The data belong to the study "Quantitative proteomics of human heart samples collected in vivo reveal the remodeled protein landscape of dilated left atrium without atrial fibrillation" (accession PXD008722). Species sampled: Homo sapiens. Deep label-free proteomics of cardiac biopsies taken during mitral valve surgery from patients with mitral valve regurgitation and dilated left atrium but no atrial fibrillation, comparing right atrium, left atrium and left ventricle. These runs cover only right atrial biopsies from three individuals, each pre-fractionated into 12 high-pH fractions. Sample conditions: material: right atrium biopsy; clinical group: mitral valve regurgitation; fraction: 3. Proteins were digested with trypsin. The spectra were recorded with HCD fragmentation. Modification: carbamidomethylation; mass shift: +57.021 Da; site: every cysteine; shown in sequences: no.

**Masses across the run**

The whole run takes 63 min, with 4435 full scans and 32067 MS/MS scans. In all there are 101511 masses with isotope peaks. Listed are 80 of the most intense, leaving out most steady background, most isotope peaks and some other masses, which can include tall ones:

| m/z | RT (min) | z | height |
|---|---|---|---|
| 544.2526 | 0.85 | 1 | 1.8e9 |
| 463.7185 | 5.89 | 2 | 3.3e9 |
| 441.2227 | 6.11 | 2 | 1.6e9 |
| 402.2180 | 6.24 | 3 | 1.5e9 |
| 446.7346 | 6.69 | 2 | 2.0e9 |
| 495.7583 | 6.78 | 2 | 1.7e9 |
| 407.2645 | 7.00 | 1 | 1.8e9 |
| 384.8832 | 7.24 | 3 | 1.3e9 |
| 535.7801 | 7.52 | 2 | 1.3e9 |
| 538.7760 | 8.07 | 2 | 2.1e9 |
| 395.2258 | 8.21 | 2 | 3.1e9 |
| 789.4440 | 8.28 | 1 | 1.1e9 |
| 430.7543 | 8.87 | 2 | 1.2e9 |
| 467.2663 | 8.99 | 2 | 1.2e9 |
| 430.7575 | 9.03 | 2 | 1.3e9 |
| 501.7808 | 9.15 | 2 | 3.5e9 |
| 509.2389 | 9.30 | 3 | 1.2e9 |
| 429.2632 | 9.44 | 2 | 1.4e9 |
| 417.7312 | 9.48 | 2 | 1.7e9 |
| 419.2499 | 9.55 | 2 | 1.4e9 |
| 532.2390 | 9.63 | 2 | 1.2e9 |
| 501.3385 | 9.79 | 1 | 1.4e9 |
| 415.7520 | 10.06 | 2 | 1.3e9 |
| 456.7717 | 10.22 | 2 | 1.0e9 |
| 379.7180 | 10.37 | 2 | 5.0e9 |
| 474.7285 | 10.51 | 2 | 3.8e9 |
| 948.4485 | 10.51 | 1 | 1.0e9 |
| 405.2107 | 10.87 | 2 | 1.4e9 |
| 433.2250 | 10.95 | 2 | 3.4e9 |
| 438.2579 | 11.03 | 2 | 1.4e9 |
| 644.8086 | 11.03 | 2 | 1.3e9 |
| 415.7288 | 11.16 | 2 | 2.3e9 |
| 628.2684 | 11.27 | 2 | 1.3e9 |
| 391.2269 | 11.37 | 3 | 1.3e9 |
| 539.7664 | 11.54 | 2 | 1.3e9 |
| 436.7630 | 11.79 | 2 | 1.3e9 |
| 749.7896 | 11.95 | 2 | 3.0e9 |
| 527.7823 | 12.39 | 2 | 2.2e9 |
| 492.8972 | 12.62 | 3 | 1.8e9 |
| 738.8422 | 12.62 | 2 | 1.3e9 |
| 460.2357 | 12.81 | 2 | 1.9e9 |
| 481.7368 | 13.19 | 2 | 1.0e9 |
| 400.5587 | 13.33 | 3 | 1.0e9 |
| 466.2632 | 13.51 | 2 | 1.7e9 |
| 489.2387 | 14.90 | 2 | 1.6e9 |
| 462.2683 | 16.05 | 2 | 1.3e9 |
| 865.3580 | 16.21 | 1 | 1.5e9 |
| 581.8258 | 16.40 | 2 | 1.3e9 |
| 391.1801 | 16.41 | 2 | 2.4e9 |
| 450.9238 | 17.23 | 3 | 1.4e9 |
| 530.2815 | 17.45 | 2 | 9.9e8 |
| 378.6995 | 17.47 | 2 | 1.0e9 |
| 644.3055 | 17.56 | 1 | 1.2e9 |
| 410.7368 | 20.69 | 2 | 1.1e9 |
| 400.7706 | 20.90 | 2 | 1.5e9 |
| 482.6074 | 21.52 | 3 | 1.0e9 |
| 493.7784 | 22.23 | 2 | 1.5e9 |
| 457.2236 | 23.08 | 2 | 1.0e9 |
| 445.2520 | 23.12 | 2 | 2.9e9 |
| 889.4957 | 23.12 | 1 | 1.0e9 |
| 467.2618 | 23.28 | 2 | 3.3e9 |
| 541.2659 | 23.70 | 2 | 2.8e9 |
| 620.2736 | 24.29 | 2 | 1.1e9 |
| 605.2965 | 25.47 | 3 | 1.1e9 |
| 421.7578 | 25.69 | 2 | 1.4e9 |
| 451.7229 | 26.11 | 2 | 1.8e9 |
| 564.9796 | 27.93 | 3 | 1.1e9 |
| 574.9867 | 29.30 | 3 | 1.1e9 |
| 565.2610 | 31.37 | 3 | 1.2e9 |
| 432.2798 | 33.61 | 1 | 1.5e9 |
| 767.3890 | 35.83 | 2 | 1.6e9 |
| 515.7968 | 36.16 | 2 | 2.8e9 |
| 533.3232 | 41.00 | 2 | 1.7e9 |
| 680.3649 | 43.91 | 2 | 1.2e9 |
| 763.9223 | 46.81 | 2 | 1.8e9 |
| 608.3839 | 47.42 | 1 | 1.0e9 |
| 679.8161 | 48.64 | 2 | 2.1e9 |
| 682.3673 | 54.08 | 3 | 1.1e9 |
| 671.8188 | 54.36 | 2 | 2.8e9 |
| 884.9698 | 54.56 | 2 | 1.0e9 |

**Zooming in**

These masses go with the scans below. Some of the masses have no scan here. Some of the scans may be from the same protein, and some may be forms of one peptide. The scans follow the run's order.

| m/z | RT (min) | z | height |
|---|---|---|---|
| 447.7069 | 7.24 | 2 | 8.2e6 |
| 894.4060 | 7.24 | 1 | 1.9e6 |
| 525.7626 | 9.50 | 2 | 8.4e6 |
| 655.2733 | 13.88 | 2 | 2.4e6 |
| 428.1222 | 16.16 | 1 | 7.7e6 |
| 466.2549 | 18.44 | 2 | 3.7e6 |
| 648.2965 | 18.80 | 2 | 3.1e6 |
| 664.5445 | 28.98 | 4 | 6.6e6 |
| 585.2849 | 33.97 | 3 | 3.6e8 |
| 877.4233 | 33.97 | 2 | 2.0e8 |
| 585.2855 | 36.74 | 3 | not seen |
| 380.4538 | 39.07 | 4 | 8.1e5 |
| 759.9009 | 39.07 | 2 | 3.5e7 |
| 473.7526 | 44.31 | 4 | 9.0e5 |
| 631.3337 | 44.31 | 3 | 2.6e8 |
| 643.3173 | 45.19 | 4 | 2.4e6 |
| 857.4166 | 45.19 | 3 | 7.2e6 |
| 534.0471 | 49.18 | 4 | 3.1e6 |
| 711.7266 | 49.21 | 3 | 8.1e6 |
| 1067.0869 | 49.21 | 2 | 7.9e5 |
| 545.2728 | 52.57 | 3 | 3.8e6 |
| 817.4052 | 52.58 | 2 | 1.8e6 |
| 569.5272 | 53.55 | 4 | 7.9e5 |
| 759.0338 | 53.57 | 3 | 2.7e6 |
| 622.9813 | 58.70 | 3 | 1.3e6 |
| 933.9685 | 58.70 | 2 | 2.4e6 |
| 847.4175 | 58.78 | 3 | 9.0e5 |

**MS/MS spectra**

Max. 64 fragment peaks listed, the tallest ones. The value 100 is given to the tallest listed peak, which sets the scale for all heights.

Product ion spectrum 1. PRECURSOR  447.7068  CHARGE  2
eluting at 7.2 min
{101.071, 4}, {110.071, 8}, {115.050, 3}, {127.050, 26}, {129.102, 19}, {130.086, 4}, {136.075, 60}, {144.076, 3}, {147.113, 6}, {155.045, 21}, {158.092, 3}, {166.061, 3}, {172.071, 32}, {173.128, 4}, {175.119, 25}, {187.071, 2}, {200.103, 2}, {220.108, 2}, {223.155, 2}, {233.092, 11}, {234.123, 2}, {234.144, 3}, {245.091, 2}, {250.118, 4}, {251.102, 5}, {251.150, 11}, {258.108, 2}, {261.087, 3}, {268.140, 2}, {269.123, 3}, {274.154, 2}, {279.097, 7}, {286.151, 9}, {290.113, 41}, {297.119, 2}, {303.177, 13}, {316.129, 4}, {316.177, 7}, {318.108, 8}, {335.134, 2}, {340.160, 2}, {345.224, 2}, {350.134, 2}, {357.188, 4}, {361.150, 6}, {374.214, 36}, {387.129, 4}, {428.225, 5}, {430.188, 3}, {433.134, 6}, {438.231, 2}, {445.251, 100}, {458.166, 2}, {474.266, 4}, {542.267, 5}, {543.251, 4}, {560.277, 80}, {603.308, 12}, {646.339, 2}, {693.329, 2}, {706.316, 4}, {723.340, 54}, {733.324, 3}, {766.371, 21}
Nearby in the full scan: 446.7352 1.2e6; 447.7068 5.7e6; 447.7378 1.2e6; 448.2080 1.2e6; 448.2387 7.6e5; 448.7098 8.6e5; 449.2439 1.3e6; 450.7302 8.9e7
Peak annotations:
175.12,y1
303.18,y2
374.21,y3
445.25,y4
560.28,y5
723.34,y6
172.07,b2
335.13,b3
158.09,y1-NH3
286.15,y2-NH3
357.19,y3-NH3
428.23,y4-NH3
542.27,y5-H2O
543.25,y5-NH3
706.32,y6-NH3
155.05,b2-NH3
318.11,b3-NH3
433.13,b4-NH3
144.08,a2
187.07,int DA
200.10,int AQ
251.10,int YD-CO
258.11,int DAA
279.10,int YD
350.13,int YDA
101.07,immonium Q
136.08,immonium Y
Interpretation: GNYDAAQR
Assignment confidence: firm
Probably mixed in: KYEEVAR (2+, m/z 447.74): y3 345.22, y4 474.27, y5 603.31, y6 766.37

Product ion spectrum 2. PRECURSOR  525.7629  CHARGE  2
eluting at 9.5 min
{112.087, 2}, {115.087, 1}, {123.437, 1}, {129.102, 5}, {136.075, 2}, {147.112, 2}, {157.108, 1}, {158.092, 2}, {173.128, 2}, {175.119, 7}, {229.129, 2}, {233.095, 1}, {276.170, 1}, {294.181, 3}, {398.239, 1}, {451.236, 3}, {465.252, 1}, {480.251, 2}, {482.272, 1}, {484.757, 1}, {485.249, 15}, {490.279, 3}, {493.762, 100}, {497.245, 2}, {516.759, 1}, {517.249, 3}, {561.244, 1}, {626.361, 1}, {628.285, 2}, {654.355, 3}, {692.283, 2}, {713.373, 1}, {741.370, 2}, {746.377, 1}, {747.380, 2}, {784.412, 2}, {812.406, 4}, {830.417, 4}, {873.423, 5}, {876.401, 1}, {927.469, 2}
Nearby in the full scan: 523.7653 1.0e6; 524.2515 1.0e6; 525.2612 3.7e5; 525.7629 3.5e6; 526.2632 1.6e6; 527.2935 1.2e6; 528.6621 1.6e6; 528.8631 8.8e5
Peak annotations:
175.12,y1
490.28,y4
747.38,y6
561.24,b4
692.28,b5
876.40,b7
157.11,y1-H2O
158.09,y1-NH3
229.13,y2-NH3
830.42,y7-CH4SO
497.25,b4-CH4SO
628.29,b5-CH4SO
741.37,b6-CH4SO
812.41,b7-CH4SO
493.76,prec-CH4SO^2
516.76,prec-H2O^2
517.25,prec-NH3^2
112.09,immonium R-NH3
Interpretation: RM[+15.9949]QEMIAR
Assignment confidence: good

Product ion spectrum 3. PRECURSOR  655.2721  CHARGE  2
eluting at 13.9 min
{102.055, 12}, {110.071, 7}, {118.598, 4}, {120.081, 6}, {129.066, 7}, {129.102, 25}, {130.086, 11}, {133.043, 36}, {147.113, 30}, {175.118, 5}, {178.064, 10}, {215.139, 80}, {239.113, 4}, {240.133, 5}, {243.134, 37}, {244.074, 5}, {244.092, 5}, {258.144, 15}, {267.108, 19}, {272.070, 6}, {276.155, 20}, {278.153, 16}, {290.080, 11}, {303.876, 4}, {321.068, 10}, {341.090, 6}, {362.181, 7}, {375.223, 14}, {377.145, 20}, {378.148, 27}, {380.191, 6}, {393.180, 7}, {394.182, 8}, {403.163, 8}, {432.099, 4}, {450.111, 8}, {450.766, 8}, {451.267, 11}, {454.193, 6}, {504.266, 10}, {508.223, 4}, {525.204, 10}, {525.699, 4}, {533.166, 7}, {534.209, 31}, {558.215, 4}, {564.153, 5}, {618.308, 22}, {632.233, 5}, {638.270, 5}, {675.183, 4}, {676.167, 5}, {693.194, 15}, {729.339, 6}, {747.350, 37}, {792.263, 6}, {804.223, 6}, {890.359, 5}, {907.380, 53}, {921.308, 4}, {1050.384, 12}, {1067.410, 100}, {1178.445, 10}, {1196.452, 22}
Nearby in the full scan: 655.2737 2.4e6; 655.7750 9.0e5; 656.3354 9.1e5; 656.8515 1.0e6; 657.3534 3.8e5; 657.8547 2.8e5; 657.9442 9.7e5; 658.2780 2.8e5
Peak annotations:
147.11,y1
276.16,y2
375.22,y3
504.27,y4
618.31,y5
747.35,y6
907.38,y7
454.19,y7^2
1067.41,y8
534.21,y8^2
1196.45,y9
243.13,b2
403.16,b3
129.10,y1-H2O
130.09,y1-NH3
258.14,y2-H2O
729.34,y6-H2O
890.36,y7-NH3
1050.38,y8-NH3
525.20,y8-H2O^2
525.70,y8-NH3^2
1178.45,y9-H2O
215.14,a2
244.09,int EN
272.07,int EC-H2O
290.08,int EC
321.07,int CC
432.10,int ECC-H2O
450.11,int ECC
533.17,int CENE
564.15,int CCEN
102.06,immonium E
133.04,immonium C(cam)
Interpretation: LECCENEVEK
Assignment confidence: firm

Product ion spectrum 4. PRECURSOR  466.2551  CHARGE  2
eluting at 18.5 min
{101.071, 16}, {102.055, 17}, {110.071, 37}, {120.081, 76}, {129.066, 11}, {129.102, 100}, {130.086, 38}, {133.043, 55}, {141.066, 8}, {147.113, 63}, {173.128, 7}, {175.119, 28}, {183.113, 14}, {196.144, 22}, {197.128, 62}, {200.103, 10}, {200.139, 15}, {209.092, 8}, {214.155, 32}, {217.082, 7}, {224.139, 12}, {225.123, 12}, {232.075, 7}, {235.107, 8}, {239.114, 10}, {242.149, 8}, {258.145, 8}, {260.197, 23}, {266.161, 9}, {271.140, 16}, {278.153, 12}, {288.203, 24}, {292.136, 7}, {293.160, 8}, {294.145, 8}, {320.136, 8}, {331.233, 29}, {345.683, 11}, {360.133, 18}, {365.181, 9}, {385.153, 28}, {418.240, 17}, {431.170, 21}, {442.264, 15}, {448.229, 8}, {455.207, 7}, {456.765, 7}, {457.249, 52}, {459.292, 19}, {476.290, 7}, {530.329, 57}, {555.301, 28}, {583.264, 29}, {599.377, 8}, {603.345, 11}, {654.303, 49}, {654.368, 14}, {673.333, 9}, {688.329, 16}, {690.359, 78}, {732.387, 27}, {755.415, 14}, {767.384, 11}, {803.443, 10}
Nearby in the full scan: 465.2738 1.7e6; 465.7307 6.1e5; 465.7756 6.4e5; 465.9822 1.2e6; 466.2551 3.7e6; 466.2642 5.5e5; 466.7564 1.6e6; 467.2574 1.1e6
Peak annotations:
147.11,y1
260.20,y2
331.23,y3
459.29,y4
530.33,y5
690.36,y6
345.68,y6^2
803.44,y7
242.15,b2
129.10,y1-H2O
130.09,y1-NH3
442.26,y4-NH3
673.33,y6-NH3
224.14,b2-H2O
225.12,b2-NH3
385.15,b3-NH3
455.21,b4-H2O
583.26,b5-H2O
654.30,b6-H2O
767.38,b7-H2O
101.07,a1
214.16,a2
457.25,prec-H2O^2
200.10,int AQ
232.08,int CA
271.14,int AQA
360.13,int CAQ
431.17,int CAQA
133.04,immonium C(cam)
Interpretation: QLCAQALK
Assignment confidence: firm

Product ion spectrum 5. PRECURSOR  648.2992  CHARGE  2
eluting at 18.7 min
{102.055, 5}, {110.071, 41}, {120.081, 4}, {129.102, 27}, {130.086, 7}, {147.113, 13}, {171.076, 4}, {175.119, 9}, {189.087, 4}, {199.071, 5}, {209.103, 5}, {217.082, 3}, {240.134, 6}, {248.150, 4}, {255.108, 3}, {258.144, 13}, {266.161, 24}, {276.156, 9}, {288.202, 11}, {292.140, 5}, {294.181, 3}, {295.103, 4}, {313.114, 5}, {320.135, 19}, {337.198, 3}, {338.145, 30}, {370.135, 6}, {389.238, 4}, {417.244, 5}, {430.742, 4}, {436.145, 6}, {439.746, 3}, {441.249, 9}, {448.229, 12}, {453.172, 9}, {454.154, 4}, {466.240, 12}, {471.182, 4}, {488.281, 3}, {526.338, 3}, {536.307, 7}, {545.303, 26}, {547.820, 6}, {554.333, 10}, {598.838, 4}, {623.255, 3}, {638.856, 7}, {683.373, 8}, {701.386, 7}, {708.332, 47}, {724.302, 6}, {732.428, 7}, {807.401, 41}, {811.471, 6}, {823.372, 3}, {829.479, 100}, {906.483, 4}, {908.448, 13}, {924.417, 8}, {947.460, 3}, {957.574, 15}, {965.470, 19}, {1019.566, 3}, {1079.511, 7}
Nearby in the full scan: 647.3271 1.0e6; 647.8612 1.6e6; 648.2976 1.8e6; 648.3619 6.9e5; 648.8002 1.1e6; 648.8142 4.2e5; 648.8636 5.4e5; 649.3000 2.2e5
Peak annotations:
175.12,y1
288.20,y2
417.24,y3
488.28,y4
545.30,y5
708.33,y6
807.40,y7
908.45,y8
965.47,y9
1079.51,y10
217.08,b2
947.46,y9-H2O
199.07,b2-H2O
313.11,b3-H2O
370.14,b4-H2O
471.18,b5-H2O
102.06,a1
189.09,a2
240.13,int GTV-H2O
258.14,int GTV
Interpretation: ESNGTVM[+31.9898]GAELR
Assignment confidence: good

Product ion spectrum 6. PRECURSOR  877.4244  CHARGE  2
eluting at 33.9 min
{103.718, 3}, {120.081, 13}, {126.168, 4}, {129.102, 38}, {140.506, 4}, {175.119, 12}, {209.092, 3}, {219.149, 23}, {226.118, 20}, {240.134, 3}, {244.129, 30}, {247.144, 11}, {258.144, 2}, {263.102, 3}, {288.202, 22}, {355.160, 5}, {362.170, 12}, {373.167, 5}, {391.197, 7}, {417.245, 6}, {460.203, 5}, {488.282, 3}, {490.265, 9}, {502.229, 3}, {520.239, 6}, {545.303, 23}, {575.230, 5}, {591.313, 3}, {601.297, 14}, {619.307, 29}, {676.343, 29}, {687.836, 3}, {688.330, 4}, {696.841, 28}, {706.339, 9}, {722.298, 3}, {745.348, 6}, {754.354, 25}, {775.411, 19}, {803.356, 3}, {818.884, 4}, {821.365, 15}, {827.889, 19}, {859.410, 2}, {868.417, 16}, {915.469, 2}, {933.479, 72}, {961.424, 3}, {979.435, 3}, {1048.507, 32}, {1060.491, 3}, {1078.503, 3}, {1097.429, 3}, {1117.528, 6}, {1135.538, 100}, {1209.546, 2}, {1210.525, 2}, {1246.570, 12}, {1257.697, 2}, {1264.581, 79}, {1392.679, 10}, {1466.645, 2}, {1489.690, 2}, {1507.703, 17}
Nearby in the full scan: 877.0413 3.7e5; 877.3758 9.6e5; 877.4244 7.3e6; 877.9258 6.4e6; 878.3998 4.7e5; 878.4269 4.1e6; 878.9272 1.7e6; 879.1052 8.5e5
Against scan 5, the neutral mass is about 458.25 Da heavier. Recurring here: scan 5's y1, y2, y3, y4 and y5.
Peak annotations:
175.12,y1
288.20,y2
417.25,y3
488.28,y4
545.30,y5
676.34,y6
775.41,y7
933.48,y9
1048.51,y10
1135.54,y11
1264.58,y12
1392.68,y13
696.84,y13^2
1507.70,y14
754.35,y14^2
827.89,y15^2
247.14,b2
362.17,b3
490.27,b4
619.31,b5
706.34,b6
821.37,b7
979.44,b9
1078.50,b10
1209.55,b11
1466.65,b14
915.47,y9-H2O
1117.53,y11-H2O
1246.57,y12-H2O
687.84,y13-H2O^2
1489.69,y14-H2O
745.35,y14-H2O^2
818.88,y15-H2O^2
601.30,b5-H2O
688.33,b6-H2O
803.36,b7-H2O
961.42,b9-H2O
1060.49,b10-H2O
219.15,a2
591.31,a5
868.42,prec-H2O^2
240.13,int KE-H2O
244.13,int DK
258.14,int KE
263.10,int FD
391.20,int FDK
460.20,int DKES
520.24,int FDKE
120.08,immonium F
Interpretation: VFDKESN[+0.9840]GTVMGAELR
Assignment confidence: firm

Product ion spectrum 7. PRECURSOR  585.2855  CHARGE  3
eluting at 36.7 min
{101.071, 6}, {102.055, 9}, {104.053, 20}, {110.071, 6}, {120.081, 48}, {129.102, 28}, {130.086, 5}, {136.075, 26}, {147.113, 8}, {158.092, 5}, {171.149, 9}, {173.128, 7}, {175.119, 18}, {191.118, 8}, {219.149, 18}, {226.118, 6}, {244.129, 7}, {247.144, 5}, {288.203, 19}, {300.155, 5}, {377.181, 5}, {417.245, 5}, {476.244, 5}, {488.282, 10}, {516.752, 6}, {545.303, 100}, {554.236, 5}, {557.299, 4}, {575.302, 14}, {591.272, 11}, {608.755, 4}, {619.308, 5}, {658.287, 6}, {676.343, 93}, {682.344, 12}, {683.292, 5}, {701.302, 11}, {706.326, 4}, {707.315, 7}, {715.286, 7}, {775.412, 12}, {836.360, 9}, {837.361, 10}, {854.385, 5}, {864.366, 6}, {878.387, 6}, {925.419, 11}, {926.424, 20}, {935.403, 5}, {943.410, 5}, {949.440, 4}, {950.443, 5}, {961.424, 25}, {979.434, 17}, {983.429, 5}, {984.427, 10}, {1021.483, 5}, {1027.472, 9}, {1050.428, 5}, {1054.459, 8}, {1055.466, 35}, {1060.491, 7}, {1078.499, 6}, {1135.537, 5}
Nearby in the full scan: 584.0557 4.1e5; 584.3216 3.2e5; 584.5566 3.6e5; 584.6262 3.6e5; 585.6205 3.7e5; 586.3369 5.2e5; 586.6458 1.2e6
Same neutral mass as scan 6, in a different charge state, but 3 min later. Recurring here: that scan's y1, y2, y3, y4, y5, y6, y7 and y11.
Peak annotations:
175.12,y1
288.20,y2
417.25,y3
488.28,y4
545.30,y5
676.34,y6
775.41,y7
1135.54,y11
247.14,b2
619.31,b5
878.39,b8
979.43,b9
1078.50,b10
158.09,y1-NH3
961.42,b9-H2O
1060.49,b10-H2O
219.15,a2
244.13,int DK
102.06,immonium E
104.05,immonium M
120.08,immonium F
Interpretation: VFDKESN[+0.9840]GTVMGAELR
Assignment confidence: good

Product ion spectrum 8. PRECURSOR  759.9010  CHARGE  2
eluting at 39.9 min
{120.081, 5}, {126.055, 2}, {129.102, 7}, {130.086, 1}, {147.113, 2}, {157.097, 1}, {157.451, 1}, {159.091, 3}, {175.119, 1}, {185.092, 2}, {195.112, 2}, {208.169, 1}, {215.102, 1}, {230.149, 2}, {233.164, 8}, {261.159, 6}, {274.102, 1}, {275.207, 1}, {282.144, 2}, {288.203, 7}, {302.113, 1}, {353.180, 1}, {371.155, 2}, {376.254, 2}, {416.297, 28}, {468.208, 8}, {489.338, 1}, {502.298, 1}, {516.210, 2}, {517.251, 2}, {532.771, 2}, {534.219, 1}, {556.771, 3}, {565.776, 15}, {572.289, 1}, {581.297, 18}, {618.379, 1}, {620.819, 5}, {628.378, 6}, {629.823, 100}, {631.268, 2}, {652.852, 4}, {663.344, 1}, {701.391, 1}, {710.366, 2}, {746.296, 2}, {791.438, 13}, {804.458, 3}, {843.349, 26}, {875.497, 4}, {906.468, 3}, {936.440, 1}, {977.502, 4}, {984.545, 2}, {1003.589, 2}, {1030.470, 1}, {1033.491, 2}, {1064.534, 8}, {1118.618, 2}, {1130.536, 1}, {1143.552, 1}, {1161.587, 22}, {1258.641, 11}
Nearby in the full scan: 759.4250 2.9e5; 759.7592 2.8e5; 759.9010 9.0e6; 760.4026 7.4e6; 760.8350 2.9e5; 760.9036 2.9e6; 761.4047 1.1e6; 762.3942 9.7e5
Peak annotations:
147.11,y1
275.21,y2
376.25,y3
489.34,y4
618.38,y5
804.46,y6
875.50,y7
1003.59,y8
502.30,y8^2
1118.62,y9
652.85,y10^2
710.37,y11^2
215.10,b2
516.21,b4
1030.47,b8
1143.55,b9
129.10,y1-H2O
130.09,y1-NH3
159.09,immonium W
Interpretation: VDWDKAWEITKK
Assignment confidence: good
Probably mixed in: LFPPSADYPDLRK (2+, m/z 759.90): b2 261.16, y3 416.30, y5 628.38, y6 791.44, y7 906.47, y8 977.50, y9 1064.53, y10 1161.59, y11 1258.64

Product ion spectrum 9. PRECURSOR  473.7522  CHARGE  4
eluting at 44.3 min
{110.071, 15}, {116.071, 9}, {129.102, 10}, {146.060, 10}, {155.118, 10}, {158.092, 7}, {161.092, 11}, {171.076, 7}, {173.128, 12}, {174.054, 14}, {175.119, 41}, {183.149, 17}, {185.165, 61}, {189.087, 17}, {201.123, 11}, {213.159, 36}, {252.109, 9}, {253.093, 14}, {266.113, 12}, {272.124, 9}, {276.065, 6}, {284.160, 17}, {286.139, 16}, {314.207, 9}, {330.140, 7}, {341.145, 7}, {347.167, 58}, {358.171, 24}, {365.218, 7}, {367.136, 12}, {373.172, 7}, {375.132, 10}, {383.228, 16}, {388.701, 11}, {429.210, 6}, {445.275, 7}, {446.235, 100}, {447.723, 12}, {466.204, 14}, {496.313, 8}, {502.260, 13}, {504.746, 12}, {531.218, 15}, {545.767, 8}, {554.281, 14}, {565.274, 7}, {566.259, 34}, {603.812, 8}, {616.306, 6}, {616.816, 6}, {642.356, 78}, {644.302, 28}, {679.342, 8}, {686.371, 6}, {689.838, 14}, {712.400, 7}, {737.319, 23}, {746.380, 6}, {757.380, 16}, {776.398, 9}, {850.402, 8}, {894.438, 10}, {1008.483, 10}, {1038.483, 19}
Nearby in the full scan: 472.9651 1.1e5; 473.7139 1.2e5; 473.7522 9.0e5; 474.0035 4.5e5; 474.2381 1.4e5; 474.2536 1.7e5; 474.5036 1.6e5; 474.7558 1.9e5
Peak annotations:
175.12,y1
347.17,y3
446.24,y4
642.36,y6
757.38,y7
894.44,y8
447.72,y8^2
1008.48,y9
504.75,y9^2
554.28,y10^2
603.81,y11^2
689.84,y13^2
746.38,y14^2
213.16,b2
314.21,b3
686.37,b7
158.09,y1-NH3
330.14,y3-NH3
429.21,y4-NH3
545.77,y10-NH3^2
383.23,b4-H2O
496.31,b5-H2O
616.82,b12-H2O^2
185.17,a2
161.09,int TS-CO
171.08,int TS-H2O
173.13,int VT-CO
189.09,int TS
201.12,int VT
252.11,int NH
253.09,int HD
272.12,int GDV
286.14,int IGD
367.14,int NHD
373.17,int SIGD
466.20,int VNHD
110.07,immonium H
Interpretation: LVTSIGDVVNHDPVVGDR
Assignment confidence: firm

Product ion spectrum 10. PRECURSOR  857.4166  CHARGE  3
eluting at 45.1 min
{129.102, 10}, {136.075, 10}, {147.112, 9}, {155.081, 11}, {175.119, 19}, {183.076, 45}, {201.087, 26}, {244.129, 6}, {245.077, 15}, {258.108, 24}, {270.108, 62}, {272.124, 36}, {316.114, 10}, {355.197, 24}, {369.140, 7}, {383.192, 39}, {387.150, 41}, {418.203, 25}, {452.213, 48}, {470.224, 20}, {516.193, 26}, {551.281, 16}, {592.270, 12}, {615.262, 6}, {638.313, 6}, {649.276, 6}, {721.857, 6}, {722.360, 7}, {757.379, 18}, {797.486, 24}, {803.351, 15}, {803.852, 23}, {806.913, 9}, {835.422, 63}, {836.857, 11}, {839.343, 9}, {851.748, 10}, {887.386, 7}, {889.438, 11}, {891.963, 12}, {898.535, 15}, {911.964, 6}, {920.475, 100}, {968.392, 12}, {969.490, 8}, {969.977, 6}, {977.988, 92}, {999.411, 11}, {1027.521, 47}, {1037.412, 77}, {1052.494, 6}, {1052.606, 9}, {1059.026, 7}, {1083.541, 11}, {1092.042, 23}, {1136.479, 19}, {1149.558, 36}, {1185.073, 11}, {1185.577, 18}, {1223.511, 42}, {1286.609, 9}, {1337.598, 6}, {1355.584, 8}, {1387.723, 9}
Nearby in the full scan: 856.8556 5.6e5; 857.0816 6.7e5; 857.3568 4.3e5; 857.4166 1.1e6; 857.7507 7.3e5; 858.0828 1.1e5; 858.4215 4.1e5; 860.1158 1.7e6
Peak annotations:
147.11,y1
999.41,y7
592.27,y9^2
1355.58,y11
836.86,y14^2
887.39,y15^2
797.49,b7
898.54,b8
1052.61,b10
1387.72,b13
1059.03,b19^2
129.10,y1-H2O
851.75,prec-NH3^3
136.08,immonium Y
Interpretation: LRLTVVDTPGYGDAINCRDCFK
Assignment confidence: good

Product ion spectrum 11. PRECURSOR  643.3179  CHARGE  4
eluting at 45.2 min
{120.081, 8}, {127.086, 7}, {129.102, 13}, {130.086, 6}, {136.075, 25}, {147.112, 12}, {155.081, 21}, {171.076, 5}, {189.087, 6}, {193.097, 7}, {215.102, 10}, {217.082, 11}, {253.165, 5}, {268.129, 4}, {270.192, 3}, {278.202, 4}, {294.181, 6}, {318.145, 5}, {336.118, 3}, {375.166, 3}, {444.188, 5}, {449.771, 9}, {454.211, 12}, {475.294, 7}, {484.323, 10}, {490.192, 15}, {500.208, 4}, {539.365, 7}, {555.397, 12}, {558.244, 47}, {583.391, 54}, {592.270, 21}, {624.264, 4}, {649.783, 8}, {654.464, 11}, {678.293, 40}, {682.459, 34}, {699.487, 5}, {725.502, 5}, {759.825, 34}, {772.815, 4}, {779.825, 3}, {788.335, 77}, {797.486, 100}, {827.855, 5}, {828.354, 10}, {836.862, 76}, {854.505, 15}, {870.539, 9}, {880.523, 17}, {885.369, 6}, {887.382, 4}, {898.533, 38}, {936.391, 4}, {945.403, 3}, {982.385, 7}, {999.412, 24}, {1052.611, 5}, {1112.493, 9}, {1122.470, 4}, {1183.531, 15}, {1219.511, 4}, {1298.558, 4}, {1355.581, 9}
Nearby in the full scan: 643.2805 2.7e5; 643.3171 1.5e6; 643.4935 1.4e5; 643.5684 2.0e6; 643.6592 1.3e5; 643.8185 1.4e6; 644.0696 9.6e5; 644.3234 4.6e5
Same neutral mass as scan 10, at another charge and at about the same time. The peaks in common include that scan's b8, b10, y1, y7, y9^2, y11, y14^2 and y15^2.
Peak annotations:
147.11,y1
294.18,y2
454.21,y3
885.37,y6
999.41,y7
500.21,y7^2
1112.49,y8
1183.53,y9
592.27,y9^2
1298.56,y10
649.78,y10^2
1355.58,y11
678.29,y11^2
759.83,y12^2
788.34,y13^2
836.86,y14^2
558.24,y14^3
887.38,y15^2
270.19,b2
484.32,b4
583.39,b5
682.46,b6
797.49,b7
898.53,b8
449.77,b8^2
1052.61,b10
129.10,y1-H2O
130.09,y1-NH3
982.39,y7-NH3
779.83,y13-NH3^2
827.86,y14-H2O^2
828.35,y14-NH3^2
936.39,y16-NH3^2
253.17,b2-NH3
127.09,b2-NH3^2
880.52,b8-H2O
555.40,a5
654.46,a6
870.54,a8
155.08,int PG
189.09,int DT-CO
215.10,int VD
217.08,int DT
318.15,int PGY
336.12,int YGD
375.17,int PGYG
490.19,int PGYGD
120.08,immonium F
136.08,immonium Y
Interpretation: LRLTVVDTPGYGDAINCRDCFK
Assignment confidence: firm

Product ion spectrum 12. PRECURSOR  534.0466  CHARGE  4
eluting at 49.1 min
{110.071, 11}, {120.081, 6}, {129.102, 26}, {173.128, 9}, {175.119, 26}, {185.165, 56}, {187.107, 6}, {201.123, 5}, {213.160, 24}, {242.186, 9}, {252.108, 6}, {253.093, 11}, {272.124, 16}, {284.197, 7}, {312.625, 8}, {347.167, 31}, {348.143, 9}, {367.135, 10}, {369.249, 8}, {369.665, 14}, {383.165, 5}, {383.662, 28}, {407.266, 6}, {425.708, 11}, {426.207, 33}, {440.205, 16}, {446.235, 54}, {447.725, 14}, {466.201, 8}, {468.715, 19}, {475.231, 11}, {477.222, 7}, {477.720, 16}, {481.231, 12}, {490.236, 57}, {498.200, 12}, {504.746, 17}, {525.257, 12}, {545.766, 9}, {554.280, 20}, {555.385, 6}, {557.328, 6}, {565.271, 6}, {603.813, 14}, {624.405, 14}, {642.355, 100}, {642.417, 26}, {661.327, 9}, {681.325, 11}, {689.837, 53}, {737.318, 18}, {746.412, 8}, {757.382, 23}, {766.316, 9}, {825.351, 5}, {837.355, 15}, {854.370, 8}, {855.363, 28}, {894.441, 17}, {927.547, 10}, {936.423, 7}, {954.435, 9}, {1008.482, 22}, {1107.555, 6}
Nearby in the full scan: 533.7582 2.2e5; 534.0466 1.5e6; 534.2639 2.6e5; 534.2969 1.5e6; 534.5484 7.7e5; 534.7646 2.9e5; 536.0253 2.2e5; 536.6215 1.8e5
Against scan 9, this peptide measures about 241.18 Da heavier. Shared peaks include scan 9's y7, y8, y8^2, y9, y9^2, y10^2, y11^2 and y13^2. Shifted by that mass: that scan's b3 to 555.39 (b5 here), b7 to 927.55 (b9 here).
Peak annotations:
175.12,y1
347.17,y3
446.24,y4
642.36,y6
757.38,y7
894.44,y8
447.73,y8^2
1008.48,y9
504.75,y9^2
1107.56,y10
554.28,y10^2
603.81,y11^2
661.33,y12^2
689.84,y13^2
242.19,b2
555.39,b5
642.42,b6
927.55,b9
746.41,b14^2
545.77,y10-NH3^2
681.33,y13-NH3^2
624.41,b6-H2O
369.25,b7-H2O^2
173.13,int VT-CO
185.17,int LV-CO
201.12,int VT
213.16,int LV
252.11,int NH
253.09,int HD
272.12,int GDV
367.14,int NHD
466.20,int VNHD
110.07,immonium H
Interpretation: IKLVTSIGDVVNHDPVVGDR
Assignment confidence: firm

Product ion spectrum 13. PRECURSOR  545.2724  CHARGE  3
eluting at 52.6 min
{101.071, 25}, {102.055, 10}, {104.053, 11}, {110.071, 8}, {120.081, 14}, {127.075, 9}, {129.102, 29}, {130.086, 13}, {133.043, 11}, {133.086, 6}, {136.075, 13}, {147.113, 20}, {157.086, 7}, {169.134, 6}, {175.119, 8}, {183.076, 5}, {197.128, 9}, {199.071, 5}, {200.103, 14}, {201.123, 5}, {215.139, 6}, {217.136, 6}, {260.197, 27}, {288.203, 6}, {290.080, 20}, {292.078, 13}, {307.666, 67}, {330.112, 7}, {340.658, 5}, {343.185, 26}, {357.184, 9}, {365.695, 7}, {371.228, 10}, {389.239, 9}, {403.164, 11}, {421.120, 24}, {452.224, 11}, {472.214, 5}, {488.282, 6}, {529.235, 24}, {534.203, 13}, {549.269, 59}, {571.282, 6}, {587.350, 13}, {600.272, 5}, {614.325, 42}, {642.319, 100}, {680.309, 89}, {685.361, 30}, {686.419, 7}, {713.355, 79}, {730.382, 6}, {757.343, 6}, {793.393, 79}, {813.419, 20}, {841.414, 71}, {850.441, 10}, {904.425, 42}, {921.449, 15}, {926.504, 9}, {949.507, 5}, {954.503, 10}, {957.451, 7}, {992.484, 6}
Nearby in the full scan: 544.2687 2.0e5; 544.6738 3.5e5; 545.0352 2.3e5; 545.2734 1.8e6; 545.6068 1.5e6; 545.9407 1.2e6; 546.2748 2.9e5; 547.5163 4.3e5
Peak annotations:
147.11,y1
260.20,y2
389.24,y3
549.27,y4
680.31,y5
340.66,y5^2
793.39,y6
921.45,y7
992.48,y8
357.18,b3
472.21,b4
529.24,b5
642.32,b6
713.36,b7
841.41,b8
954.50,b9
129.10,y1-H2O
130.09,y1-NH3
371.23,y3-H2O
904.43,y7-NH3
452.22,y7-H2O^2
183.08,b2-H2O
614.33,a6
685.36,a7
813.42,a8
926.50,a9
200.10,int AQ
290.08,int CE
292.08,int MC
403.16,int CEL
421.12,int MCE
534.20,int LMCE
101.07,immonium Q
102.06,immonium E
104.05,immonium M
133.04,immonium C(cam)
Interpretation: AERDGLAQLMCELK
Assignment confidence: firm

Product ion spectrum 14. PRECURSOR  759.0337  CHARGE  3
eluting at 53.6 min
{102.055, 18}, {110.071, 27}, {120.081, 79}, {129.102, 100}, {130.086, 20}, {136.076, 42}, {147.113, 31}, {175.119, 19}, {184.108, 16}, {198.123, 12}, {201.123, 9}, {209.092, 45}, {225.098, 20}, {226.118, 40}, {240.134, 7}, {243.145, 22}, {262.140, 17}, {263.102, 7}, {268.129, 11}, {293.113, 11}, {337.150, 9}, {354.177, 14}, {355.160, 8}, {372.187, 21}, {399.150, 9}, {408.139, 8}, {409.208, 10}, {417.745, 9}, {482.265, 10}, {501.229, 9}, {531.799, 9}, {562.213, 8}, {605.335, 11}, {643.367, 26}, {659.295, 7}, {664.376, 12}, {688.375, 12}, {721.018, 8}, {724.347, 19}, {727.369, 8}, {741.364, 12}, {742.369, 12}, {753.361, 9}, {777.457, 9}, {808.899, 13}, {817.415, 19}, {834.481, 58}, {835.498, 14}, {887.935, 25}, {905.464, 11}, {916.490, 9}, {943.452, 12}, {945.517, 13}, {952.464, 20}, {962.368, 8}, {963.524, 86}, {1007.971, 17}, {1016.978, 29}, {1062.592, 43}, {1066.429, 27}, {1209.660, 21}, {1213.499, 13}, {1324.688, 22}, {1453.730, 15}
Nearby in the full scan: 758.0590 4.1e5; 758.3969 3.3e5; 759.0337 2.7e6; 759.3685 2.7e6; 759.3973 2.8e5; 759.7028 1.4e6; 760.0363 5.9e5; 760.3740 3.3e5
Peak annotations:
147.11,y1
262.14,y2
409.21,y3
664.38,y5
777.46,y6
834.48,y7
417.75,y7^2
963.52,y8
482.27,y8^2
1062.59,y9
531.80,y9^2
1209.66,y10
605.34,y10^2
1324.69,y11
1453.73,y12
727.37,y12^2
808.90,y13^2
887.94,y15^2
952.46,y16^2
1016.98,y17^2
721.02,y18^3
243.15,b2
372.19,b3
501.23,b4
659.30,b6
1066.43,b9
1213.50,b10
129.10,y1-H2O
130.09,y1-NH3
945.52,y8-H2O
943.45,y16-H2O^2
1007.97,y17-H2O^2
226.12,b2-NH3
354.18,b3-H2O
355.16,b3-NH3
753.36,prec-NH3^3
263.10,int DF
293.11,int YE
408.14,int YED
102.06,immonium E
120.08,immonium F
136.08,immonium Y
Interpretation: NKEQ[+0.9840]GTYEDFVEGLRVFDK
Assignment confidence: firm

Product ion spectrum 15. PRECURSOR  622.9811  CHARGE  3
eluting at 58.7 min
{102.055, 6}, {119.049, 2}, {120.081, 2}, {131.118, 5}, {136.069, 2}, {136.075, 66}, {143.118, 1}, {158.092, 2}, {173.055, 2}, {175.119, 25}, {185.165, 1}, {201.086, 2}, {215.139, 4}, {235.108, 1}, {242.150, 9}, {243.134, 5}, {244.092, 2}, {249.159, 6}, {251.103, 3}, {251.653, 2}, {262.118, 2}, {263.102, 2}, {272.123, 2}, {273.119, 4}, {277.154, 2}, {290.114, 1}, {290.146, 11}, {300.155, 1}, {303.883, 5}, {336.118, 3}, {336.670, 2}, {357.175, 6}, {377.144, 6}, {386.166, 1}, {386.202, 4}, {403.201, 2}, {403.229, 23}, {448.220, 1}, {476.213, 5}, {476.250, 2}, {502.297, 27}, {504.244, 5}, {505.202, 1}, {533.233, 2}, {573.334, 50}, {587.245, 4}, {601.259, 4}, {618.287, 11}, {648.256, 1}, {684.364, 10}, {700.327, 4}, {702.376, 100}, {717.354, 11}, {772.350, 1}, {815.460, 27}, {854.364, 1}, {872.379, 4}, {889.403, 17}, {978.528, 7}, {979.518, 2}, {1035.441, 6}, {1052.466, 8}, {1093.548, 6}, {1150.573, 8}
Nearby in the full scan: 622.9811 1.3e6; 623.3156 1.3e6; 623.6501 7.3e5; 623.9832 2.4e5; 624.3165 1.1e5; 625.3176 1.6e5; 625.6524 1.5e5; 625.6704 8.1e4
Peak annotations:
175.12,y1
290.15,y2
403.23,y3
502.30,y4
251.65,y4^2
573.33,y5
702.38,y6
815.46,y7
978.53,y8
1093.55,y9
1150.57,y10
242.15,b2
357.18,b3
504.24,b4
618.29,b5
717.35,b6
889.40,b8
1052.47,b9
158.09,y1-NH3
273.12,y2-NH3
386.20,y3-NH3
684.36,y6-H2O
601.26,b5-NH3
700.33,b6-NH3
872.38,b8-NH3
1035.44,b9-NH3
476.25,a4
173.06,int GD
201.09,int EA
215.14,int IE-CO
235.11,int DF-CO
243.13,int IE
244.09,int QD
249.16,int YI-CO
262.12,int FN
263.10,int DF
272.12,int VGD
277.15,int YI
300.16,int EAV
336.12,int GDY
377.14,int DFN
386.17,int NVGD
476.21,int DFNV
505.20,int QDFN
102.06,immonium E
120.08,immonium F
136.08,immonium Y
Interpretation: LQDFNVGDYIEAVLDR
Assignment confidence: firm

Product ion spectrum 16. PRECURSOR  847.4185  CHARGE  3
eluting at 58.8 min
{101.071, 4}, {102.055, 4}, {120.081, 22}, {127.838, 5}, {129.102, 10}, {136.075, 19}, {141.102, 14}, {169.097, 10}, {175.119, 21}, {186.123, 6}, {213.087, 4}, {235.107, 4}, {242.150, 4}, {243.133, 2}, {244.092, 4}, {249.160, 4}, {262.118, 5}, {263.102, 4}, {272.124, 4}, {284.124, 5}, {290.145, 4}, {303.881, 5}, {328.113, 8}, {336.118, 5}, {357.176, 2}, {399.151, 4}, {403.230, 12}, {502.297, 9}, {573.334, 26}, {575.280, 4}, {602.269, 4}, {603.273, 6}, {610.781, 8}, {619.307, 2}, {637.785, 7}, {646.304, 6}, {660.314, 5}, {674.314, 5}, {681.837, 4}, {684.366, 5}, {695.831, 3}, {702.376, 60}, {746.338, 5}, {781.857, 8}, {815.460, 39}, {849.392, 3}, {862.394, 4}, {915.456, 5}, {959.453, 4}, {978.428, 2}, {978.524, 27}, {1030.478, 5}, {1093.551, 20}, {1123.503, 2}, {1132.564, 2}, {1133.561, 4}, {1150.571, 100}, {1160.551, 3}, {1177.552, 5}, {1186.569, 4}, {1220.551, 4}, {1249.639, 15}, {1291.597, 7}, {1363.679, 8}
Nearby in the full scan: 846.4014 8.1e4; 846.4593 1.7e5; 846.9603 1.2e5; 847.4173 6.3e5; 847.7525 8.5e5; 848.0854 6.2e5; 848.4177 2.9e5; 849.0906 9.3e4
Compared with scan 15, the neutral mass is about 673.31 Da heavier. Shared peaks include scan 15's y3, y4, y5, y6, y7, y8, y9 and y10. Shifted by that mass: that scan's b2 to 915.46 (b8 here), b3 to 1030.48 (b9 here), b4 to 1177.55 (b10 here), b5 to 1291.60 (b11 here).
Peak annotations:
175.12,y1
290.15,y2
403.23,y3
502.30,y4
573.33,y5
702.38,y6
815.46,y7
978.52,y8
1093.55,y9
1150.57,y10
1249.64,y11
1363.68,y12
1186.57,y20^2
169.10,b2
284.12,b3
399.15,b4
674.31,b6
915.46,b8
1030.48,b9
1177.55,b10
1291.60,b11
646.30,b11^2
695.83,b12^2
781.86,b14^2
684.37,y6-H2O
1132.56,y10-H2O
637.79,b11-NH3^2
141.10,a2
213.09,int PN[+0.9840]
235.11,int DF-CO
242.15,int LQ
243.13,int IE
244.09,int QD
262.12,int FN
263.10,int DF
272.12,int VGD
328.11,int PN[+0.9840]D
336.12,int GDY
357.18,int LQD
603.27,int PN[+0.9840]DFK
101.07,immonium Q
102.06,immonium E
120.08,immonium F
136.08,immonium Y
Interpretation: APN[+0.9840]DFKLQDFNVGDYIEAVLDR
Assignment confidence: firm

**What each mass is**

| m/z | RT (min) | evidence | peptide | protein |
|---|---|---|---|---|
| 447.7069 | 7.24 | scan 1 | GNYDAAQR | SAA4 |
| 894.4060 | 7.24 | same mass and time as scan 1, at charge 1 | GNYDAAQR | SAA4 |
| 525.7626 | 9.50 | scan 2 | RM[+15.9949]QEMIAR | SEPTIN2 |
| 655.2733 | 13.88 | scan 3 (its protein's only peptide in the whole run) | LECCENEVEK | NUB1 (rests on one peptide) |
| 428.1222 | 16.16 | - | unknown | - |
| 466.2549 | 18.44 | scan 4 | QLCAQALK | ENOSF1 |
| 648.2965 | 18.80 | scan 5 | ESNGTVM[+31.9898]GAELR | MYL4 |
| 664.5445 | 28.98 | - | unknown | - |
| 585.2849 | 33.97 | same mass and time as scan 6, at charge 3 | VFDKESN[+0.9840]GTVMGAELR | MYL4 |
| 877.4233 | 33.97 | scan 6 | VFDKESN[+0.9840]GTVMGAELR | MYL4 |
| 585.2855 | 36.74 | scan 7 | VFDKESN[+0.9840]GTVMGAELR | MYL4 |
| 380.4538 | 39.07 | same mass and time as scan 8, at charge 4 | VDWDKAWEITKK | PYGB |
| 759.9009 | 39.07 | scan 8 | VDWDKAWEITKK | PYGB |
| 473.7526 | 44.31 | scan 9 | LVTSIGDVVNHDPVVGDR | PYGB |
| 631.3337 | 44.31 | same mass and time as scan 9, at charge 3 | LVTSIGDVVNHDPVVGDR | PYGB |
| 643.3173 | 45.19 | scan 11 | LRLTVVDTPGYGDAINCRDCFK | SEPTIN2 |
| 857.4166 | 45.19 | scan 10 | LRLTVVDTPGYGDAINCRDCFK | SEPTIN2 |
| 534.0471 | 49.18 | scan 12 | IKLVTSIGDVVNHDPVVGDR | PYGB |
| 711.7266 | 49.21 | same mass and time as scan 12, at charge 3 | IKLVTSIGDVVNHDPVVGDR | PYGB |
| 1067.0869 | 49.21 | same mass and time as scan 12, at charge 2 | IKLVTSIGDVVNHDPVVGDR | PYGB |
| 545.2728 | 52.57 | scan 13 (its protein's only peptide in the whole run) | AERDGLAQLMCELK | EPHX2 (rests on one peptide) |
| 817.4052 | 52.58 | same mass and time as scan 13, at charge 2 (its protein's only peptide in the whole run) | AERDGLAQLMCELK | EPHX2 (rests on one peptide) |
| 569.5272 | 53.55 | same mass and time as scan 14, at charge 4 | NKEQ[+0.9840]GTYEDFVEGLRVFDK | MYL4 |
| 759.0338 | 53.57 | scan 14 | NKEQ[+0.9840]GTYEDFVEGLRVFDK | MYL4 |
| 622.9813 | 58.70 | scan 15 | LQDFNVGDYIEAVLDR | PYGB |
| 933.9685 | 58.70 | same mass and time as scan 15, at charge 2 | LQDFNVGDYIEAVLDR | PYGB |
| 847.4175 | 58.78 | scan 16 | APN[+0.9840]DFKLQDFNVGDYIEAVLDR | PYGB |

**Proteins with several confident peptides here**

- Scans 2, 10 and 11: 2 peptides of Septin-2 (SEPTIN2, Q15019). These scans cover residues 95-116 and 331-338 of its 361 residues.
- Scans 5, 6, 7 and 14: 3 peptides of Myosin light chain 4 (MYL4, P12829). These scans cover residues 126-156 of its 197 residues.
- Scans 8, 9, 12, 15 and 16: 5 peptides of Glycogen phosphorylase, brain form (PYGB, P11216). These scans cover residues 249-270, 360-371 and 621-640 of its 843 residues.